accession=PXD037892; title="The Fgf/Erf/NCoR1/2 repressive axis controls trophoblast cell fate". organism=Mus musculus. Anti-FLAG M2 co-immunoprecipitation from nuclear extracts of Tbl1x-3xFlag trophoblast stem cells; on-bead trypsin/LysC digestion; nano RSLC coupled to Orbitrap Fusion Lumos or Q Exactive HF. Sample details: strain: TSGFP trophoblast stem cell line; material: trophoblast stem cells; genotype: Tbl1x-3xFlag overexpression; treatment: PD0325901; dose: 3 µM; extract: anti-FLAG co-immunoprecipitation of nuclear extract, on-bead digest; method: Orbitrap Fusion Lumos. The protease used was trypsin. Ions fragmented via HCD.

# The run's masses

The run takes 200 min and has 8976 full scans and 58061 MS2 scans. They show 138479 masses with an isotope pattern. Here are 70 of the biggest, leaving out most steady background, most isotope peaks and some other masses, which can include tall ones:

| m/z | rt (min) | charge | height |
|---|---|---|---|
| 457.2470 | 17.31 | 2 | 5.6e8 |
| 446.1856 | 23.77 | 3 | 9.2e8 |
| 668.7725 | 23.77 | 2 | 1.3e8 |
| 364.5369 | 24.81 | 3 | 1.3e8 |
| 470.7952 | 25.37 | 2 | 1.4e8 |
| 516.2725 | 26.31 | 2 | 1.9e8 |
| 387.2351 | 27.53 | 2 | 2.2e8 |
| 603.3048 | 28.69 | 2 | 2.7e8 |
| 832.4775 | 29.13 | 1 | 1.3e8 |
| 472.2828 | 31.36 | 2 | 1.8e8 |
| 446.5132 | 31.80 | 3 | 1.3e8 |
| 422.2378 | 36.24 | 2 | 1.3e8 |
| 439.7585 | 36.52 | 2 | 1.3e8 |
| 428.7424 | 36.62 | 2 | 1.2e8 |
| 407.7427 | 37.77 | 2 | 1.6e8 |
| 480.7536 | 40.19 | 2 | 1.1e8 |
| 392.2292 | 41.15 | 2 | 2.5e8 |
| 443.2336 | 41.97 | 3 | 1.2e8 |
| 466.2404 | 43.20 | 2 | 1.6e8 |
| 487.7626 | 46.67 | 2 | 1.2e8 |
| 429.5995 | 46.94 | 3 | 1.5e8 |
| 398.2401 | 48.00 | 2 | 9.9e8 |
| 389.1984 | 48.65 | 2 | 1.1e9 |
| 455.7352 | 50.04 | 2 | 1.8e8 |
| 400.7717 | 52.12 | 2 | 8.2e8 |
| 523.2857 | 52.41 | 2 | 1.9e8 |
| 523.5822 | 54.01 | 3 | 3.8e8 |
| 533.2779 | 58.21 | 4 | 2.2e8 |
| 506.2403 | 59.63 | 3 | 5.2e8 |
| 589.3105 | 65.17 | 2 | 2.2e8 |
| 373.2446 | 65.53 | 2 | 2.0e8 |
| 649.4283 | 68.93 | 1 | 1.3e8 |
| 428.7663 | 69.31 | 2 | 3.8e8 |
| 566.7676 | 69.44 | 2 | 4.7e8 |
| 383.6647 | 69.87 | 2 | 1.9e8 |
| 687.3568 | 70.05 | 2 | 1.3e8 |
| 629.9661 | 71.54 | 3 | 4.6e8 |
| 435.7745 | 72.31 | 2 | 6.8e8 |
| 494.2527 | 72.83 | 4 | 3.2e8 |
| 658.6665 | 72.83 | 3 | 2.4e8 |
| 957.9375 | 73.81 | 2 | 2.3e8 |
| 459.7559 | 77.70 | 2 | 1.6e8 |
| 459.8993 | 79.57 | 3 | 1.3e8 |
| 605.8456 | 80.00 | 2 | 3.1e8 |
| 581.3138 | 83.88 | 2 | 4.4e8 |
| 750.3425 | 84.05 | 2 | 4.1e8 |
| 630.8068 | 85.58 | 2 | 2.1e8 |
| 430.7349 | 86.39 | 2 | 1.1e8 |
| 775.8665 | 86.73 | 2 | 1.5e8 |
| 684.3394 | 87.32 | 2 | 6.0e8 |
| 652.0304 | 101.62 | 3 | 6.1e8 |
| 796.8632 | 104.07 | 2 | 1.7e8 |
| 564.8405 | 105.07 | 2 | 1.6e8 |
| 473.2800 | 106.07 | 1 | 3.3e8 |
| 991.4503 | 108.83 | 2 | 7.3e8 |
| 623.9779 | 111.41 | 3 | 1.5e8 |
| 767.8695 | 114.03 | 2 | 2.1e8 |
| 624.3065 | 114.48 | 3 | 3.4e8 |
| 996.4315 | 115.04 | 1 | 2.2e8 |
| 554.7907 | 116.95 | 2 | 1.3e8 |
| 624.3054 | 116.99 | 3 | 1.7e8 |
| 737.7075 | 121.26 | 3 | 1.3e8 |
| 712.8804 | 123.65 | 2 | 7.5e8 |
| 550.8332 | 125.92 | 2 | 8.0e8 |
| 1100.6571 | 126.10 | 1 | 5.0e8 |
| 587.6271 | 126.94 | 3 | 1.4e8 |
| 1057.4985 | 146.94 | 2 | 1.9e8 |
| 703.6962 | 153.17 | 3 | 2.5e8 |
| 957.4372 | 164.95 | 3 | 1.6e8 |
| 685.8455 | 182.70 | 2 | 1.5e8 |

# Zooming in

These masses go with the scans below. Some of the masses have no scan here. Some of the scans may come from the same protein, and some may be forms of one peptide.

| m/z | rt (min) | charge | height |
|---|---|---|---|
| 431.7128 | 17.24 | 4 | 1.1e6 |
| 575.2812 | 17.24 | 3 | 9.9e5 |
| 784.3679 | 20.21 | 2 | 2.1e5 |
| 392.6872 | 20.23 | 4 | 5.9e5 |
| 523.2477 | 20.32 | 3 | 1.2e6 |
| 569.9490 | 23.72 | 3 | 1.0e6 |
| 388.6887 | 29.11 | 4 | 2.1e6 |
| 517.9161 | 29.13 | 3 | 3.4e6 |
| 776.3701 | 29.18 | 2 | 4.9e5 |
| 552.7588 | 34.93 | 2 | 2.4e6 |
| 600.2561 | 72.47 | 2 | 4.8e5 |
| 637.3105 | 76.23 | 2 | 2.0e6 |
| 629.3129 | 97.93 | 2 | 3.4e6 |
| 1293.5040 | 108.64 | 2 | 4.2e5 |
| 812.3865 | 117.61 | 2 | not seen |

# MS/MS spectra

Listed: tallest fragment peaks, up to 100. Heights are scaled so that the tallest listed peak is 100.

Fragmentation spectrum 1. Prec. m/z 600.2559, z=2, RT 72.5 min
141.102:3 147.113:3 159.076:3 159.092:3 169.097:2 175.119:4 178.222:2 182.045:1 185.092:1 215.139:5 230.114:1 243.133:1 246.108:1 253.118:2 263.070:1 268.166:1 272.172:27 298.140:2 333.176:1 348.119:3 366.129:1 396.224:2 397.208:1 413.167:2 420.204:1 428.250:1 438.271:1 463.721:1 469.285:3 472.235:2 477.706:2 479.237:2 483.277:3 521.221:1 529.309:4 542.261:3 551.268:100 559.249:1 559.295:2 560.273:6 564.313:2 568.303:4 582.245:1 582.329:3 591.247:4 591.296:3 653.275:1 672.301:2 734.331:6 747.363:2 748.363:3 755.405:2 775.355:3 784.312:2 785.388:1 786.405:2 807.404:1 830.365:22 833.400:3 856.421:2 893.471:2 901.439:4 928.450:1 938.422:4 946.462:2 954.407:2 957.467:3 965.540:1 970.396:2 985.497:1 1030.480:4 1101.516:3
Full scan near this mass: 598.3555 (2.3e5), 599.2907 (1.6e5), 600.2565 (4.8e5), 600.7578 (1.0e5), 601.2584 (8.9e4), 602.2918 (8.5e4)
Explained peaks: none made
Call: no confident match

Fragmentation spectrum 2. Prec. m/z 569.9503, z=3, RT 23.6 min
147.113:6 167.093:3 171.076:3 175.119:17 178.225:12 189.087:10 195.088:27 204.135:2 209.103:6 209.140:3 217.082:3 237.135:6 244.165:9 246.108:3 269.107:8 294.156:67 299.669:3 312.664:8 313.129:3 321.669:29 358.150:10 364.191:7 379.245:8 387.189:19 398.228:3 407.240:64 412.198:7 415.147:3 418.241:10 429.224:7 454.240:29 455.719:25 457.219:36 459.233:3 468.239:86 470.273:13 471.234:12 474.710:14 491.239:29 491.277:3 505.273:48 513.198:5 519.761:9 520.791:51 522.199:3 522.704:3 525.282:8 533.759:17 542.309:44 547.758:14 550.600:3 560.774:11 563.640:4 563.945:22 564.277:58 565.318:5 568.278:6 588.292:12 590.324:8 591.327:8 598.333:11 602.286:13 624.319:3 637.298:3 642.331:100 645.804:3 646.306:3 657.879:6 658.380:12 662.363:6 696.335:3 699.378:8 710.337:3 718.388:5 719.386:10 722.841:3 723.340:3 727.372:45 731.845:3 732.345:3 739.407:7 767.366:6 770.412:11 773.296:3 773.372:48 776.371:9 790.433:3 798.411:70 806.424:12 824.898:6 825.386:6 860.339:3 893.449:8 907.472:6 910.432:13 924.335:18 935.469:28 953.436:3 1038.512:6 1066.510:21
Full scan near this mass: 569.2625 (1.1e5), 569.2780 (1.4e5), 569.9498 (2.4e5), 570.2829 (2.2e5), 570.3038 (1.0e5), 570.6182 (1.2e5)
Explained peaks: 175.12 is y1+; 418.24 is y4+; 505.27 is y5+; 642.33 is y6+; 321.67 is y6++; 773.37 is y7+; 387.19 is y7++; 910.43 is y8+; 455.72 is y8++; 491.24 is y9++; 776.37 is y14++; 470.27 is b4+; 598.33 is b5+; 299.67 is b5++; 727.37 is b6+; 364.19 is b6++; 798.41 is b7+; 935.47 is b8+; 468.24 is b8++; 1066.51 is b9+; 533.76 is b9++; 602.29 is b10++; 645.80 is b11++; 731.85 is b13++; 767.37 is b14++; 624.32 is y6-H2O+; 312.66 is y6-H2O++; 732.35 is y13-NH3++; 459.23 is b8-H2O++; 722.84 is b13-H2O++; 699.38 is a6+; 770.41 is a7+; 907.47 is a8+; 1038.51 is a9+; 563.95 is precursor-H2O+++; 564.28 is precursor-NH3+++; 171.08 is internal ST-H2O; 189.09 is internal ST; 209.10 is internal AH; 269.11 is internal HM; 646.31 is b11++ isotope; 723.34 is b13-H2O++ isotope
Call: RALEQEAHMHSTAAR
Posterior probability: 0.99
Other contenders: none
From: Nuclear receptor co-repressor 1 (Ncor1, Q3UV08)

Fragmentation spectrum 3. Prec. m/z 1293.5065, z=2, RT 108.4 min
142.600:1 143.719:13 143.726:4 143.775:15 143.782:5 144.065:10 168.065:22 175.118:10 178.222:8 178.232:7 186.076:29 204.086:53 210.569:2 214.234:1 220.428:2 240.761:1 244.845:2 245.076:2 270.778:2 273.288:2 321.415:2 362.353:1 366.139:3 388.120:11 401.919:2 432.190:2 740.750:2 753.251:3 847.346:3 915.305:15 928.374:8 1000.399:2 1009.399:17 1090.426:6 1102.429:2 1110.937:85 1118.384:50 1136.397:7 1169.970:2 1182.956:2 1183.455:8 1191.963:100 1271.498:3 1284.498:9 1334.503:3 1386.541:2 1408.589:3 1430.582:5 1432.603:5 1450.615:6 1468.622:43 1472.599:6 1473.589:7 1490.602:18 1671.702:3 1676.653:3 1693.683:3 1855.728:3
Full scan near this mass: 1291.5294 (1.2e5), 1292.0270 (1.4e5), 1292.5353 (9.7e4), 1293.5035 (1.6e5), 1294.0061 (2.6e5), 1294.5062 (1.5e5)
Explained peaks: none made
Call: no peptide assigned

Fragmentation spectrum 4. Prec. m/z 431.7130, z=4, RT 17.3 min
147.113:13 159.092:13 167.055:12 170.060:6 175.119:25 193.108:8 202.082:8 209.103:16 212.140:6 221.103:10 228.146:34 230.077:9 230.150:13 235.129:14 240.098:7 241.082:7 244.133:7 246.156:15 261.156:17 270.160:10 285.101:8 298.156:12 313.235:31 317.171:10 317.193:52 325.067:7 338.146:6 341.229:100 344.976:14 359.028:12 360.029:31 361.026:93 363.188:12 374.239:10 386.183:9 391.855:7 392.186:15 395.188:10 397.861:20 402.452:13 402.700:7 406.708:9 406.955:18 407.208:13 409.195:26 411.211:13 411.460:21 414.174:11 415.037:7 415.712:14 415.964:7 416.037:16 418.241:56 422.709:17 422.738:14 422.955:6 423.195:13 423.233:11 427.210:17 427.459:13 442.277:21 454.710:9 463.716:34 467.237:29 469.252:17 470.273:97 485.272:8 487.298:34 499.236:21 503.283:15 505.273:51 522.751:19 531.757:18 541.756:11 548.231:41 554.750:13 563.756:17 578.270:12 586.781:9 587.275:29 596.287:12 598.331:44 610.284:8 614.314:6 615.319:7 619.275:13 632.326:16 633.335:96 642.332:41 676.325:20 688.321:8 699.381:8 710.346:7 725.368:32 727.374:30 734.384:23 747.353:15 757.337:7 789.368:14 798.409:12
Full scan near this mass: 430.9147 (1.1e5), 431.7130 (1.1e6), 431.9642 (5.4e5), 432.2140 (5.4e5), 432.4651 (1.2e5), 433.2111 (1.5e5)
Compared with scan 2, this peptide measures about 15.99 Da heavier. The peaks in common include scan 2's b4+, b5+, b6+, b7+, y1+, y4+, y5+ and y6+. Shifted by that mass, divided by the ion's charge: scan 2's b9++ to 541.76, b10++ to 610.28, y7+ to 789.37, y7++ to 395.19, y8++ to 463.72.
Explained peaks: 175.12 is y1+; 246.16 is y2+; 317.19 is y3+; 418.24 is y4+; 505.27 is y5+; 642.33 is y6+; 789.37 is y7+; 395.19 is y7++; 463.72 is y8++; 499.24 is y9++; 563.76 is y10++; 228.15 is b2+; 341.23 is b3+; 470.27 is b4+; 598.33 is b5+; 727.37 is b6+; 798.41 is b7+; 541.76 is b9++; 610.28 is b10++; 244.13 is y5-H2O++; 725.37 is y7-CH4SO+; 363.19 is y7-CH4SO++; 386.18 is y7-H2O++; 454.71 is y8-H2O++; 467.24 is y9-CH4SO++; 531.76 is y10-CH4SO++; 554.75 is y10-H2O++; 619.28 is y11-NH3++; 710.35 is b6-NH3+; 313.24 is a3+; 442.28 is a4+; 699.38 is a6+; 415.71 is precursor-CH4SO++++; 427.21 is precursor-H2O++++; 427.46 is precursor-NH3++++; 209.10 is internal AH; 285.10 is internal HM(ox); 338.15 is internal EAH; 415.96 is precursor-CH4SO++++ isotope
Call: RALEQEAHM(ox)HSTAAR
Posterior probability: 0.99
Other contenders: none
From: Nuclear receptor co-repressor 1 (Ncor1, Q3UV08)

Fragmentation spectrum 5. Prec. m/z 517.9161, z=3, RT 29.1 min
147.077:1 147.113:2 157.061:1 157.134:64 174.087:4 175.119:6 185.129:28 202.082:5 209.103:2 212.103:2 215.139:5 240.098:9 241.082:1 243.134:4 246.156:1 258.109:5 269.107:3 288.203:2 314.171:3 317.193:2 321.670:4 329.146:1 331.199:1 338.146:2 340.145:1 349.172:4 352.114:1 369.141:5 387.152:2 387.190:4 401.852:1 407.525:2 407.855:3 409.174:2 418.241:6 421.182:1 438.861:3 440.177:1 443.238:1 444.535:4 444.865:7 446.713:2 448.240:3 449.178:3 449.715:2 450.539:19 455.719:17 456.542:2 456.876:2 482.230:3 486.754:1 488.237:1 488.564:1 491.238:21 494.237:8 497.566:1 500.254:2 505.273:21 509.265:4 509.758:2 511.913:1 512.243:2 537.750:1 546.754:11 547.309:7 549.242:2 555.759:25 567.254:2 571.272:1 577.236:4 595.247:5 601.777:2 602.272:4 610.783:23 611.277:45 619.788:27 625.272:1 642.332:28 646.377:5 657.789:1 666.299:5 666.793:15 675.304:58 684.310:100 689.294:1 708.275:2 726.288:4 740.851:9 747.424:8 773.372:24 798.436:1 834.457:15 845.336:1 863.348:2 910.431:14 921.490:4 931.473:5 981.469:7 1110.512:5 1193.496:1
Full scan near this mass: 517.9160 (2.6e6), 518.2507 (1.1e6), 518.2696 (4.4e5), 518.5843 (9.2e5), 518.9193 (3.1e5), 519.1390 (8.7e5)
Against scan 2, this peptide measures about 156.10 Da lighter. Recurring here: that scan's y5+, y6+, y6++, y7+, y7++, y8+, y8++ and y9++. Moved by the same mass: scan 2's b4+ to 314.17 (b3+ here), b6+ to 571.27 (b5+ here).
Explained peaks: 175.12 is y1+; 246.16 is y2+; 317.19 is y3+; 418.24 is y4+; 505.27 is y5+; 642.33 is y6+; 321.67 is y6++; 773.37 is y7+; 387.19 is y7++; 910.43 is y8+; 455.72 is y8++; 981.47 is y9+; 491.24 is y9++; 1110.51 is y10+; 555.76 is y10++; 619.79 is y11++; 684.31 is y12++; 456.54 is y12+++; 740.85 is y13++; 494.24 is y13+++; 185.13 is b2+; 314.17 is b3+; 571.27 is b5+; 446.71 is y8-H2O++; 482.23 is y9-H2O++; 546.75 is y10-H2O++; 610.78 is y11-H2O++; 611.28 is y11-NH3++; 675.30 is y12-H2O++; 157.13 is a2+; 511.91 is precursor-H2O+++; 512.24 is precursor-NH3+++; 209.10 is internal AH; 215.14 is internal LE-CO; 240.10 is internal EQ-H2O; 243.13 is internal LE; 258.11 is internal EQ; 269.11 is internal HM; 329.15 is internal QEA; 338.15 is internal EAH; 340.15 is internal AHM; 369.14 is internal EQE-H2O; 387.15 is internal EQE; 456.88 is y12+++ isotope
Call: ALEQEAHMHSTAAR
Posterior probability: 0.99
Other contenders: none
From: Nuclear receptor co-repressor 1 (Ncor1, Q3UV08)

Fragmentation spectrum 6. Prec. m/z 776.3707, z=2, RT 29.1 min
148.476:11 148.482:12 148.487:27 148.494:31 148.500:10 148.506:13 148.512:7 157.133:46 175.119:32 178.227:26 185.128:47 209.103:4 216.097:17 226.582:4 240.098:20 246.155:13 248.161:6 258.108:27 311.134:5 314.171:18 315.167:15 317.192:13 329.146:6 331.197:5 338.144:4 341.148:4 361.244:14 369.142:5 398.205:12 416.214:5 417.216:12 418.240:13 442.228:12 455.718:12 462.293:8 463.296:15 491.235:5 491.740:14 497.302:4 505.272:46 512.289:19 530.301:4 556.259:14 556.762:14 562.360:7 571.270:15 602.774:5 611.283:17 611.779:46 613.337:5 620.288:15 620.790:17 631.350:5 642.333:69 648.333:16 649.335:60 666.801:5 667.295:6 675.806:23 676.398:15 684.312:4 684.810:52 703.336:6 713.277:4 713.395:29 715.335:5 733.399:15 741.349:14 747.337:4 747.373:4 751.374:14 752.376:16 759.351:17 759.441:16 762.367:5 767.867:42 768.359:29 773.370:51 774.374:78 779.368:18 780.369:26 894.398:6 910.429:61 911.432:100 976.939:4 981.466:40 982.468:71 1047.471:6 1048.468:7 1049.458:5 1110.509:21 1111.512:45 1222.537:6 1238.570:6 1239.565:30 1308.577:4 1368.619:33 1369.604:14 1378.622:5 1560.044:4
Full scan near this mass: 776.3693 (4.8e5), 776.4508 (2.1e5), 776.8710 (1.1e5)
The same neutral mass as scan 5, at another charge and at about the same time. Recurring here: that scan's y6+, y7+, y8+, y8++, y9+, y9++, y10+ and y12++.
Explained peaks: 175.12 is y1+; 246.16 is y2+; 317.19 is y3+; 418.24 is y4+; 505.27 is y5+; 642.33 is y6+; 773.37 is y7+; 910.43 is y8+; 455.72 is y8++; 981.47 is y9+; 491.24 is y9++; 1110.51 is y10+; 1238.57 is y11+; 684.31 is y12++; 185.13 is b2+; 314.17 is b3+; 442.23 is b4+; 571.27 is b5+; 779.37 is b7+; 1047.47 is b9+; 157.13 is a2+; 751.37 is a7+; 311.13 is internal QEA-H2O; 329.15 is internal QEA; 338.14 is internal EAH; 1048.47 is b9+ isotope
Call: ALEQEAHMHSTAAR
Posterior probability: 0.99
Other contenders: none
From: Nuclear receptor co-repressor 1 (Ncor1, Q3UV08)

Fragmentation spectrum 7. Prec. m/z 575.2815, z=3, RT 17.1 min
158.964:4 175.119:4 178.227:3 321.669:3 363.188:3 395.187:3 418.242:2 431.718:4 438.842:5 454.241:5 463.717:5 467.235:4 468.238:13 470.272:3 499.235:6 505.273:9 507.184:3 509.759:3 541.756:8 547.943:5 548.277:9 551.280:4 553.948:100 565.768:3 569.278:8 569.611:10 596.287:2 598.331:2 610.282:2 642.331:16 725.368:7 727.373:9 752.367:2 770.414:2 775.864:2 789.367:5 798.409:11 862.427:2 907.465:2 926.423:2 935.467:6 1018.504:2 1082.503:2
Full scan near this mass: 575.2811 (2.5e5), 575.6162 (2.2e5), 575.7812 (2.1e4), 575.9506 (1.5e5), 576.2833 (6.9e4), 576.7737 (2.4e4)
Same neutral mass as scan 4, at another charge and at about the same time. Recurring here: that scan's y1+, y4+, y5+, y6+, y7+, y7++, y8++ and y9++.
Explained peaks: 175.12 is y1+; 418.24 is y4+; 505.27 is y5+; 642.33 is y6+; 321.67 is y6++; 789.37 is y7+; 395.19 is y7++; 926.42 is y8+; 463.72 is y8++; 499.24 is y9++; 470.27 is b4+; 598.33 is b5+; 727.37 is b6+; 798.41 is b7+; 935.47 is b8+; 468.24 is b8++; 1082.50 is b9+; 541.76 is b9++; 610.28 is b10++; 725.37 is y7-CH4SO+; 363.19 is y7-CH4SO++; 862.43 is y8-CH4SO+; 431.72 is y8-CH4SO++; 467.24 is y9-CH4SO++; 1018.50 is b9-CH4SO+; 770.41 is a7+; 553.95 is precursor-CH4SO+++; 569.28 is precursor-H2O+++; 569.61 is precursor-NH3+++
Call: RALEQEAHM(ox)HSTAAR
Posterior probability: 0.99
Other contenders: none
From: Nuclear receptor co-repressor 1 (Ncor1, Q3UV08)

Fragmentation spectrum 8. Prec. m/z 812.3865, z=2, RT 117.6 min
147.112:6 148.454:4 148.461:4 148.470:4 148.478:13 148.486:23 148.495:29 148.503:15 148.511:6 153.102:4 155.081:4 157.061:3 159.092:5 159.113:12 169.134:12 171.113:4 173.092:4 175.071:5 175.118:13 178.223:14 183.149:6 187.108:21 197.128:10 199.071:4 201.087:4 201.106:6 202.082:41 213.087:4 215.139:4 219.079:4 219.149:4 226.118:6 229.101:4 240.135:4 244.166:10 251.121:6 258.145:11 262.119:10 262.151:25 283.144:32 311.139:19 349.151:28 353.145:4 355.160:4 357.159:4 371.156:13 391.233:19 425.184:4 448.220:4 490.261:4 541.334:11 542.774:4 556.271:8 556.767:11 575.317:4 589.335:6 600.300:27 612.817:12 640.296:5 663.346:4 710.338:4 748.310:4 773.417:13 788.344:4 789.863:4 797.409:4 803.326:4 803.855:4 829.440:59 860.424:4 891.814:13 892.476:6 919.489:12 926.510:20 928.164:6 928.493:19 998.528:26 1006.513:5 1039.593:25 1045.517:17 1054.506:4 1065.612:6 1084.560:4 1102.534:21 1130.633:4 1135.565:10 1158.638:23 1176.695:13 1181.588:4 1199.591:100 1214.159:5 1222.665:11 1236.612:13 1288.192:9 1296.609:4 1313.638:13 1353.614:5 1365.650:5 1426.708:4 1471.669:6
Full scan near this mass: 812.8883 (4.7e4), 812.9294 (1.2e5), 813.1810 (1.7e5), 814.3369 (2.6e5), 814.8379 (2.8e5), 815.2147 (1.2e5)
Explained peaks: 175.12 is y1+; 262.15 is y2+; 490.26 is y4+; 829.44 is y7+; 1045.52 is y9+; 1102.53 is y10+; 1199.59 is y11+; 600.30 is y11++; 1313.64 is y12+; 311.14 is b2+; 425.18 is b3+; 542.77 is y10-H2O++; 1181.59 is y11-H2O+; 1296.61 is y12-NH3+; 283.14 is a2+; 371.16 is internal PGSE
Call: YFNPGSEPLELDSR
Posterior probability: 0.99
Other contenders: none
From: Cyclin-Q (Ccnq, Q8QZR8)

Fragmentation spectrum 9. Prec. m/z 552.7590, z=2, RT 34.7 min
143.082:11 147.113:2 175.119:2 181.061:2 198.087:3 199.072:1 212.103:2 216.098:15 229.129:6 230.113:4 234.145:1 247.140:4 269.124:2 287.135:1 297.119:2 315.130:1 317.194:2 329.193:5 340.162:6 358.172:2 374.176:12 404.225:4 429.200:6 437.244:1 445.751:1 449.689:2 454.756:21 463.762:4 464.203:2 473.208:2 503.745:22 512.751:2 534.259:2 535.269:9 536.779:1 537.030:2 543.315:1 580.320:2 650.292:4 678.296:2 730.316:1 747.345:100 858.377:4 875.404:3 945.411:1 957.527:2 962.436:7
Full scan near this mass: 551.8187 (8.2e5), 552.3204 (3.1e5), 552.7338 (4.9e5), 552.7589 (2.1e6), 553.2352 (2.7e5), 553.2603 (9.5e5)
Explained peaks: 175.12 is y1+; 317.19 is y3+; 404.23 is y4+; 535.27 is y5+; 650.29 is y6+; 747.35 is y7+; 374.18 is y7++; 875.40 is y8+; 962.44 is y9+; 143.08 is b2+; 230.11 is b3+; 358.17 is b4+; 229.13 is y2-NH3+; 730.32 is y7-NH3+; 858.38 is y8-NH3+; 429.20 is y8-H2O++; 945.41 is y9-NH3+; 473.21 is y9-NH3++; 212.10 is b3-H2O+; 340.16 is b4-H2O+; 198.09 is internal SQ-H2O; 216.10 is internal SQ; 269.12 is internal ASQ-H2O; 287.14 is internal ASQ
Call: AASQPDMSAAR
Posterior probability: 0.99
Other contenders: none
From: Nuclear receptor co-repressor 1 (Ncor1, Q3UV08)

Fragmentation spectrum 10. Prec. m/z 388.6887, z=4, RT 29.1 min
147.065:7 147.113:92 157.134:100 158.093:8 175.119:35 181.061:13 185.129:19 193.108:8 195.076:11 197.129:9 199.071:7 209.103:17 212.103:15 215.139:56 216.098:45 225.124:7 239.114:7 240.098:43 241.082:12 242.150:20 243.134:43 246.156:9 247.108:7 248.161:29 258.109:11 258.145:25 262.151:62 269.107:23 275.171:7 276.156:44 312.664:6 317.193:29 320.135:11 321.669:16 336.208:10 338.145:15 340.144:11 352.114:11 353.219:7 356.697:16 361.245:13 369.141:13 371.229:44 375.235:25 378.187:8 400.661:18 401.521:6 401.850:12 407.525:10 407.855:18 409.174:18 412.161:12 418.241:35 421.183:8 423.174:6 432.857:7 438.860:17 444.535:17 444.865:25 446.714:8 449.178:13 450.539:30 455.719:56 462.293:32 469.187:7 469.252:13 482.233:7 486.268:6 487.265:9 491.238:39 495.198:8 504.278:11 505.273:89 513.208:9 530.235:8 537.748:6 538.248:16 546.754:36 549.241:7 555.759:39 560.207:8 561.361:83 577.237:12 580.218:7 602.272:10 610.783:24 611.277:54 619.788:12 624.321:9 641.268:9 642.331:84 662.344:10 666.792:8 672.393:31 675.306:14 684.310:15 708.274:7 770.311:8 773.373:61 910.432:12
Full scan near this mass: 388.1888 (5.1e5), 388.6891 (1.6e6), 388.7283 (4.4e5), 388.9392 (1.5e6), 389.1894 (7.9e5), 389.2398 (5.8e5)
The same neutral mass as scan 5, at another charge and at about the same time. The peaks in common include scan 5's y6++, y7+, y8+, y8++, y9++, y10++, y11++ and y12++.
Explained peaks: 175.12 is y1+; 246.16 is y2+; 317.19 is y3+; 418.24 is y4+; 505.27 is y5+; 642.33 is y6+; 321.67 is y6++; 773.37 is y7+; 910.43 is y8+; 455.72 is y8++; 491.24 is y9++; 555.76 is y10++; 619.79 is y11++; 684.31 is y12++; 185.13 is b2+; 158.09 is y1-NH3+; 487.27 is y5-H2O+; 624.32 is y6-H2O+; 312.66 is y6-H2O++; 378.19 is y7-H2O++; 446.71 is y8-H2O++; 482.23 is y9-H2O++; 546.75 is y10-H2O++; 610.78 is y11-H2O++; 611.28 is y11-NH3++; 675.31 is y12-H2O++; 157.13 is a2+; 320.14 is internal EAH-H2O; 338.15 is internal EAH; 340.14 is internal AHM; 469.19 is internal EAHM
Call: ALEQEAHMHSTAAR
Posterior probability: 0.99
Other contenders: none
From: Nuclear receptor co-repressor 1 (Ncor1, Q3UV08)

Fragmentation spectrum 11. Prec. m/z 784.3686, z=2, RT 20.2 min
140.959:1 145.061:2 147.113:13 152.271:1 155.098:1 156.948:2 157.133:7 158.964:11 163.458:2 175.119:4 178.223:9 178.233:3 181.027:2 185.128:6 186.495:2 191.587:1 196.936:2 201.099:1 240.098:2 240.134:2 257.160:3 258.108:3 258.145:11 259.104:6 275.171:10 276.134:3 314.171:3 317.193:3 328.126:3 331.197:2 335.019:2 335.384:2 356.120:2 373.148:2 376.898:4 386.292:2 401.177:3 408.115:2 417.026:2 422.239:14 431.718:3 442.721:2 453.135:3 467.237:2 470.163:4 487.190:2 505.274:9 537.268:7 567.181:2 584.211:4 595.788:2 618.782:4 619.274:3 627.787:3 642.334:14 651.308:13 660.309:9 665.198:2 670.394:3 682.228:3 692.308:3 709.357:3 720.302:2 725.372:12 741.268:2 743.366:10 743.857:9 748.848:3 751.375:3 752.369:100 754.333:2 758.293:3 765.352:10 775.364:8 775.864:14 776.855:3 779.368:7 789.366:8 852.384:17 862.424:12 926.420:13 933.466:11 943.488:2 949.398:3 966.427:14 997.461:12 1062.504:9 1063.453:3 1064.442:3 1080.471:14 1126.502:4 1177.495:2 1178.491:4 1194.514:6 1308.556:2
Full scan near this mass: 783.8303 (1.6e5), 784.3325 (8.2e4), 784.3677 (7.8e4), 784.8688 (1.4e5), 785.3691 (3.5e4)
Compared with scan 6, this peptide measures about 16.00 Da heavier. The peaks in common include that scan's b2+, b3+, b7+, y1+, y3+, y5+ and y6+. Moved by the same mass, divided by the ion's charge: that scan's b9+ to 1063.45, y7+ to 789.37, y9+ to 997.46, y10+ to 1126.50, y12++ to 692.31.
Explained peaks: 175.12 is y1+; 317.19 is y3+; 505.27 is y5+; 642.33 is y6+; 789.37 is y7+; 997.46 is y9+; 1126.50 is y10+; 627.79 is y11++; 692.31 is y12++; 748.85 is y13++; 185.13 is b2+; 314.17 is b3+; 779.37 is b7+; 1063.45 is b9+; 725.37 is y7-CH4SO+; 862.42 is y8-CH4SO+; 933.47 is y9-CH4SO+; 1062.50 is y10-CH4SO+; 595.79 is y11-CH4SO++; 618.78 is y11-H2O++; 619.27 is y11-NH3++; 660.31 is y12-CH4SO++; 157.13 is a2+; 751.38 is a7+; 752.37 is precursor-CH4SO++; 775.36 is precursor-H2O++; 775.86 is precursor-H2O++ isotope
Call: ALEQEAHM(ox)HSTAAR
Posterior probability: 0.99
Other contenders: none
From: Nuclear receptor co-repressor 1 (Ncor1, Q3UV08)

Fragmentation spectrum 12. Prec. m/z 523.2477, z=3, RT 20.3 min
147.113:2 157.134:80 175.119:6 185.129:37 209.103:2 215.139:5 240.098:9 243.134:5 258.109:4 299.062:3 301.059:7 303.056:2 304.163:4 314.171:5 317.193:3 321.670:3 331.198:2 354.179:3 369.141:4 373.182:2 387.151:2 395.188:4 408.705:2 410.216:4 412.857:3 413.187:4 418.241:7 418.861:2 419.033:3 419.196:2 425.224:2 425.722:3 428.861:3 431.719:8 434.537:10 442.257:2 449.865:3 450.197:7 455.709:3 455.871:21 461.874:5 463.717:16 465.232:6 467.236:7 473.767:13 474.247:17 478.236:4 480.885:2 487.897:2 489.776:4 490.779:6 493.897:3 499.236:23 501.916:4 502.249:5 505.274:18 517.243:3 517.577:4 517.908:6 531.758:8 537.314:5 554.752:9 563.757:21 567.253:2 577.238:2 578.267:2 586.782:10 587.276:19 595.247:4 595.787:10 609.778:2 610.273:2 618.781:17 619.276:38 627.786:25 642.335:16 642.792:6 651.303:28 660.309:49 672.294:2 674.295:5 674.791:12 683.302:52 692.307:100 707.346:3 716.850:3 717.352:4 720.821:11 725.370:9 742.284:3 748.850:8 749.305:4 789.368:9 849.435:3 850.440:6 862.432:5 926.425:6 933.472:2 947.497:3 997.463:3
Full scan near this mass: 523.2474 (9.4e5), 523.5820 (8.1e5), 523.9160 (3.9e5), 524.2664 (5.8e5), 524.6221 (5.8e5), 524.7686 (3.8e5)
The same neutral mass as scan 11, in a different charge state and at about the same time. Recurring here: that scan's y3+, y5+, y6+, y7+, y9+, y11++, y12++ and y13++.
Explained peaks: 175.12 is y1+; 317.19 is y3+; 418.24 is y4+; 505.27 is y5+; 642.34 is y6+; 321.67 is y6++; 789.37 is y7+; 395.19 is y7++; 926.43 is y8+; 463.72 is y8++; 997.46 is y9+; 499.24 is y9++; 563.76 is y10++; 627.79 is y11++; 418.86 is y11+++; 692.31 is y12++; 461.87 is y12+++; 748.85 is y13++; 185.13 is b2+; 314.17 is b3+; 725.37 is y7-CH4SO+; 862.43 is y8-CH4SO+; 431.72 is y8-CH4SO++; 933.47 is y9-CH4SO+; 467.24 is y9-CH4SO++; 531.76 is y10-CH4SO++; 554.75 is y10-H2O++; 595.79 is y11-CH4SO++; 618.78 is y11-H2O++; 619.28 is y11-NH3++; 660.31 is y12-CH4SO++; 683.30 is y12-H2O++; 716.85 is y13-CH4SO++; 157.13 is a2+; 501.92 is precursor-CH4SO+++; 517.24 is precursor-H2O+++; 517.58 is precursor-NH3+++; 209.10 is internal AH; 215.14 is internal LE-CO; 240.10 is internal EQ-H2O; 243.13 is internal LE; 258.11 is internal EQ; 369.14 is internal EQE-H2O; 387.15 is internal EQE; 419.20 is y11+++ isotope; 502.25 is precursor-CH4SO+++ isotope; 517.91 is precursor-NH3+++ isotope; 717.35 is y13-CH4SO++ isotope
Call: ALEQEAHM(ox)HSTAAR
Posterior probability: 0.99
Other contenders: none
From: Nuclear receptor co-repressor 1 (Ncor1, Q3UV08)

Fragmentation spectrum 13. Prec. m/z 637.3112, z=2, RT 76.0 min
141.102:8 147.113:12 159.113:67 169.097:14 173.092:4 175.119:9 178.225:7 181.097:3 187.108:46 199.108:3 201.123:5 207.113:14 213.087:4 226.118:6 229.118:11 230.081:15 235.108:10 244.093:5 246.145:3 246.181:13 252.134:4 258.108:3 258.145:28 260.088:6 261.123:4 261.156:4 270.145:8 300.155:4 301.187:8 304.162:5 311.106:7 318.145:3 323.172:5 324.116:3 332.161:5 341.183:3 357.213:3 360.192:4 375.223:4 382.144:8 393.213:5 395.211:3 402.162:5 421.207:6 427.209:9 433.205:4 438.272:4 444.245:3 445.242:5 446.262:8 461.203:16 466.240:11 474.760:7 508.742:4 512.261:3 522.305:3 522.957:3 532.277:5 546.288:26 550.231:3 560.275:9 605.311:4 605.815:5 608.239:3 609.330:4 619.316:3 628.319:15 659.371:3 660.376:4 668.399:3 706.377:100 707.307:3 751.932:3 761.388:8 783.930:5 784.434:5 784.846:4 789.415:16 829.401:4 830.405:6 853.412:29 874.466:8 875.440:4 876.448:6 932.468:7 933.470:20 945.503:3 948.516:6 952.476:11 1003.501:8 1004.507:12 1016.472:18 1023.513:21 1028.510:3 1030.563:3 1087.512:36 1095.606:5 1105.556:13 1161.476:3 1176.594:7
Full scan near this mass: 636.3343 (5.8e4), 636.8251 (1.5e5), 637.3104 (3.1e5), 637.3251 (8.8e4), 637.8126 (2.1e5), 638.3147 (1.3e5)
Explained peaks: 147.11 is y1+; 246.18 is y2+; 375.22 is y3+; 446.26 is y4+; 609.33 is y5+; 706.38 is y6+; 853.41 is y7+; 427.21 is y7++; 1016.47 is y8+; 508.74 is y8++; 1087.51 is y9+; 187.11 is b2+; 258.15 is b3+; 421.21 is b4+; 357.21 is y3-H2O+; 789.42 is y7-CH4SO+; 395.21 is y7-CH4SO++; 952.48 is y8-CH4SO+; 1023.51 is y9-CH4SO+; 169.10 is b2-H2O+; 550.23 is b5-H2O+; 159.11 is a2+; 393.21 is a4+; 605.31 is precursor-CH4SO++; 201.12 is internal EV-CO; 207.11 is internal AY-CO; 229.12 is internal EV; 235.11 is internal AY; 261.12 is internal PY; 300.16 is internal AEV; 311.11 is internal YM(ox); 332.16 is internal PYA; 382.14 is internal AYM(ox); 461.20 is internal PYAE; 560.28 is internal PYAEV; 605.82 is precursor-CH4SO++ isotope
Call: SVAYM(ox)PYAEVK
Posterior probability: 0.99
Other contenders: none
From: Nuclear receptor co-repressor 1 (Ncor1, Q3UV08)

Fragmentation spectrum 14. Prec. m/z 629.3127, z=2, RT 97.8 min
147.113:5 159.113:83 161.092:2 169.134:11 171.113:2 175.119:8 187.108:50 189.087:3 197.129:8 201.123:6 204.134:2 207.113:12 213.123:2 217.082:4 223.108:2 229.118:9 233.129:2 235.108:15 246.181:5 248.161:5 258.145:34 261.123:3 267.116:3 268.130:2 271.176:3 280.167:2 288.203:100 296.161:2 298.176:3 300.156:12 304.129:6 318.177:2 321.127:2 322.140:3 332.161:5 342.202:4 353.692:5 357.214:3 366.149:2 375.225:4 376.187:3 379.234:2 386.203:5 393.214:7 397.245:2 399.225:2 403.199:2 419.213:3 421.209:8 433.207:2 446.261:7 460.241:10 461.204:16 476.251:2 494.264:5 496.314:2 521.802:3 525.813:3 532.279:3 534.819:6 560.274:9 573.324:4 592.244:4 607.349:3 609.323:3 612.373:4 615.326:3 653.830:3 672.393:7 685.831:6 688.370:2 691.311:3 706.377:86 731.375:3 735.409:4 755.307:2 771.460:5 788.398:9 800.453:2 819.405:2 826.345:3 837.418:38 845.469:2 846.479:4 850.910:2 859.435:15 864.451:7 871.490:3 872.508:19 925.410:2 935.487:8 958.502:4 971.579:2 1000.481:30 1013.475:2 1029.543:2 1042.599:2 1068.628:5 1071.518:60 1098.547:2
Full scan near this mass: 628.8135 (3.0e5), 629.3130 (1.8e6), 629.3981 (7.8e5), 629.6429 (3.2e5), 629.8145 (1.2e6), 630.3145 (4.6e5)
Against scan 13, this peptide measures about 16.00 Da lighter. Recurring here: scan 13's b3+, b4+, y1+, y2+, y3+, y4+, y5+ and y6+. Moved by the same mass, divided by the ion's charge: that scan's y7+ to 837.42, y7++ to 419.21, y8+ to 1000.48, y9+ to 1071.52.
Explained peaks: 147.11 is y1+; 246.18 is y2+; 375.23 is y3+; 446.26 is y4+; 609.32 is y5+; 706.38 is y6+; 353.69 is y6++; 837.42 is y7+; 419.21 is y7++; 1000.48 is y8+; 1071.52 is y9+; 187.11 is b2+; 258.15 is b3+; 421.21 is b4+; 357.21 is y3-H2O+; 296.16 is y5-H2O++; 688.37 is y6-H2O+; 819.41 is y7-H2O+; 403.20 is b4-H2O+; 159.11 is a2+; 393.21 is a4+; 171.11 is internal VA; 201.12 is internal EV-CO; 207.11 is internal AY-CO; 229.12 is internal EV; 233.13 is internal PY-CO; 235.11 is internal AY; 261.12 is internal PY; 300.16 is internal AEV; 332.16 is internal PYA; 366.15 is internal AYM; 461.20 is internal PYAE; 560.27 is internal PYAEV
Call: SVAYMPYAEVK
Posterior probability: 0.99
Other contenders: none
From: Nuclear receptor co-repressor 1 (Ncor1, Q3UV08)

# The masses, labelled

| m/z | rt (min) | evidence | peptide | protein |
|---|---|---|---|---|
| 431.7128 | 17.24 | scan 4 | RALEQEAHM(ox)HSTAAR | Ncor1 |
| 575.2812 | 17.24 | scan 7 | RALEQEAHM(ox)HSTAAR | Ncor1 |
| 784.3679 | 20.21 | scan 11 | ALEQEAHM(ox)HSTAAR | Ncor1 |
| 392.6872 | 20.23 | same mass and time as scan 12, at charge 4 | ALEQEAHM(ox)HSTAAR | Ncor1 |
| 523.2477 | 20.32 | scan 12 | ALEQEAHM(ox)HSTAAR | Ncor1 |
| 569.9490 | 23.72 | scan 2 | RALEQEAHMHSTAAR | Ncor1 |
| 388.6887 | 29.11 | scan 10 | ALEQEAHMHSTAAR | Ncor1 |
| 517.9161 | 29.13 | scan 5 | ALEQEAHMHSTAAR | Ncor1 |
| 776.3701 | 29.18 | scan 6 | ALEQEAHMHSTAAR | Ncor1 |
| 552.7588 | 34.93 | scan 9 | AASQPDMSAAR | Ncor1 |
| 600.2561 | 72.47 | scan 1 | no label | - |
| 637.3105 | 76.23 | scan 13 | SVAYM(ox)PYAEVK | Ncor1 |
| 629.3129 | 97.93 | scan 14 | SVAYMPYAEVK | Ncor1 |
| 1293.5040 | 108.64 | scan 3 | no label | - |
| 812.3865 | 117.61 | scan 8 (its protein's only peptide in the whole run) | YFNPGSEPLELDSR | Ccnq (rests on one peptide) |

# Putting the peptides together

- Scans 2, 4, 5, 6, 7, 9, 10, 11, 12, 13 and 14: 4 peptides of Nuclear receptor co-repressor 1 (Ncor1, Q3UV08). These scans cover residues 611-636 and 651-661 of its 993 residues.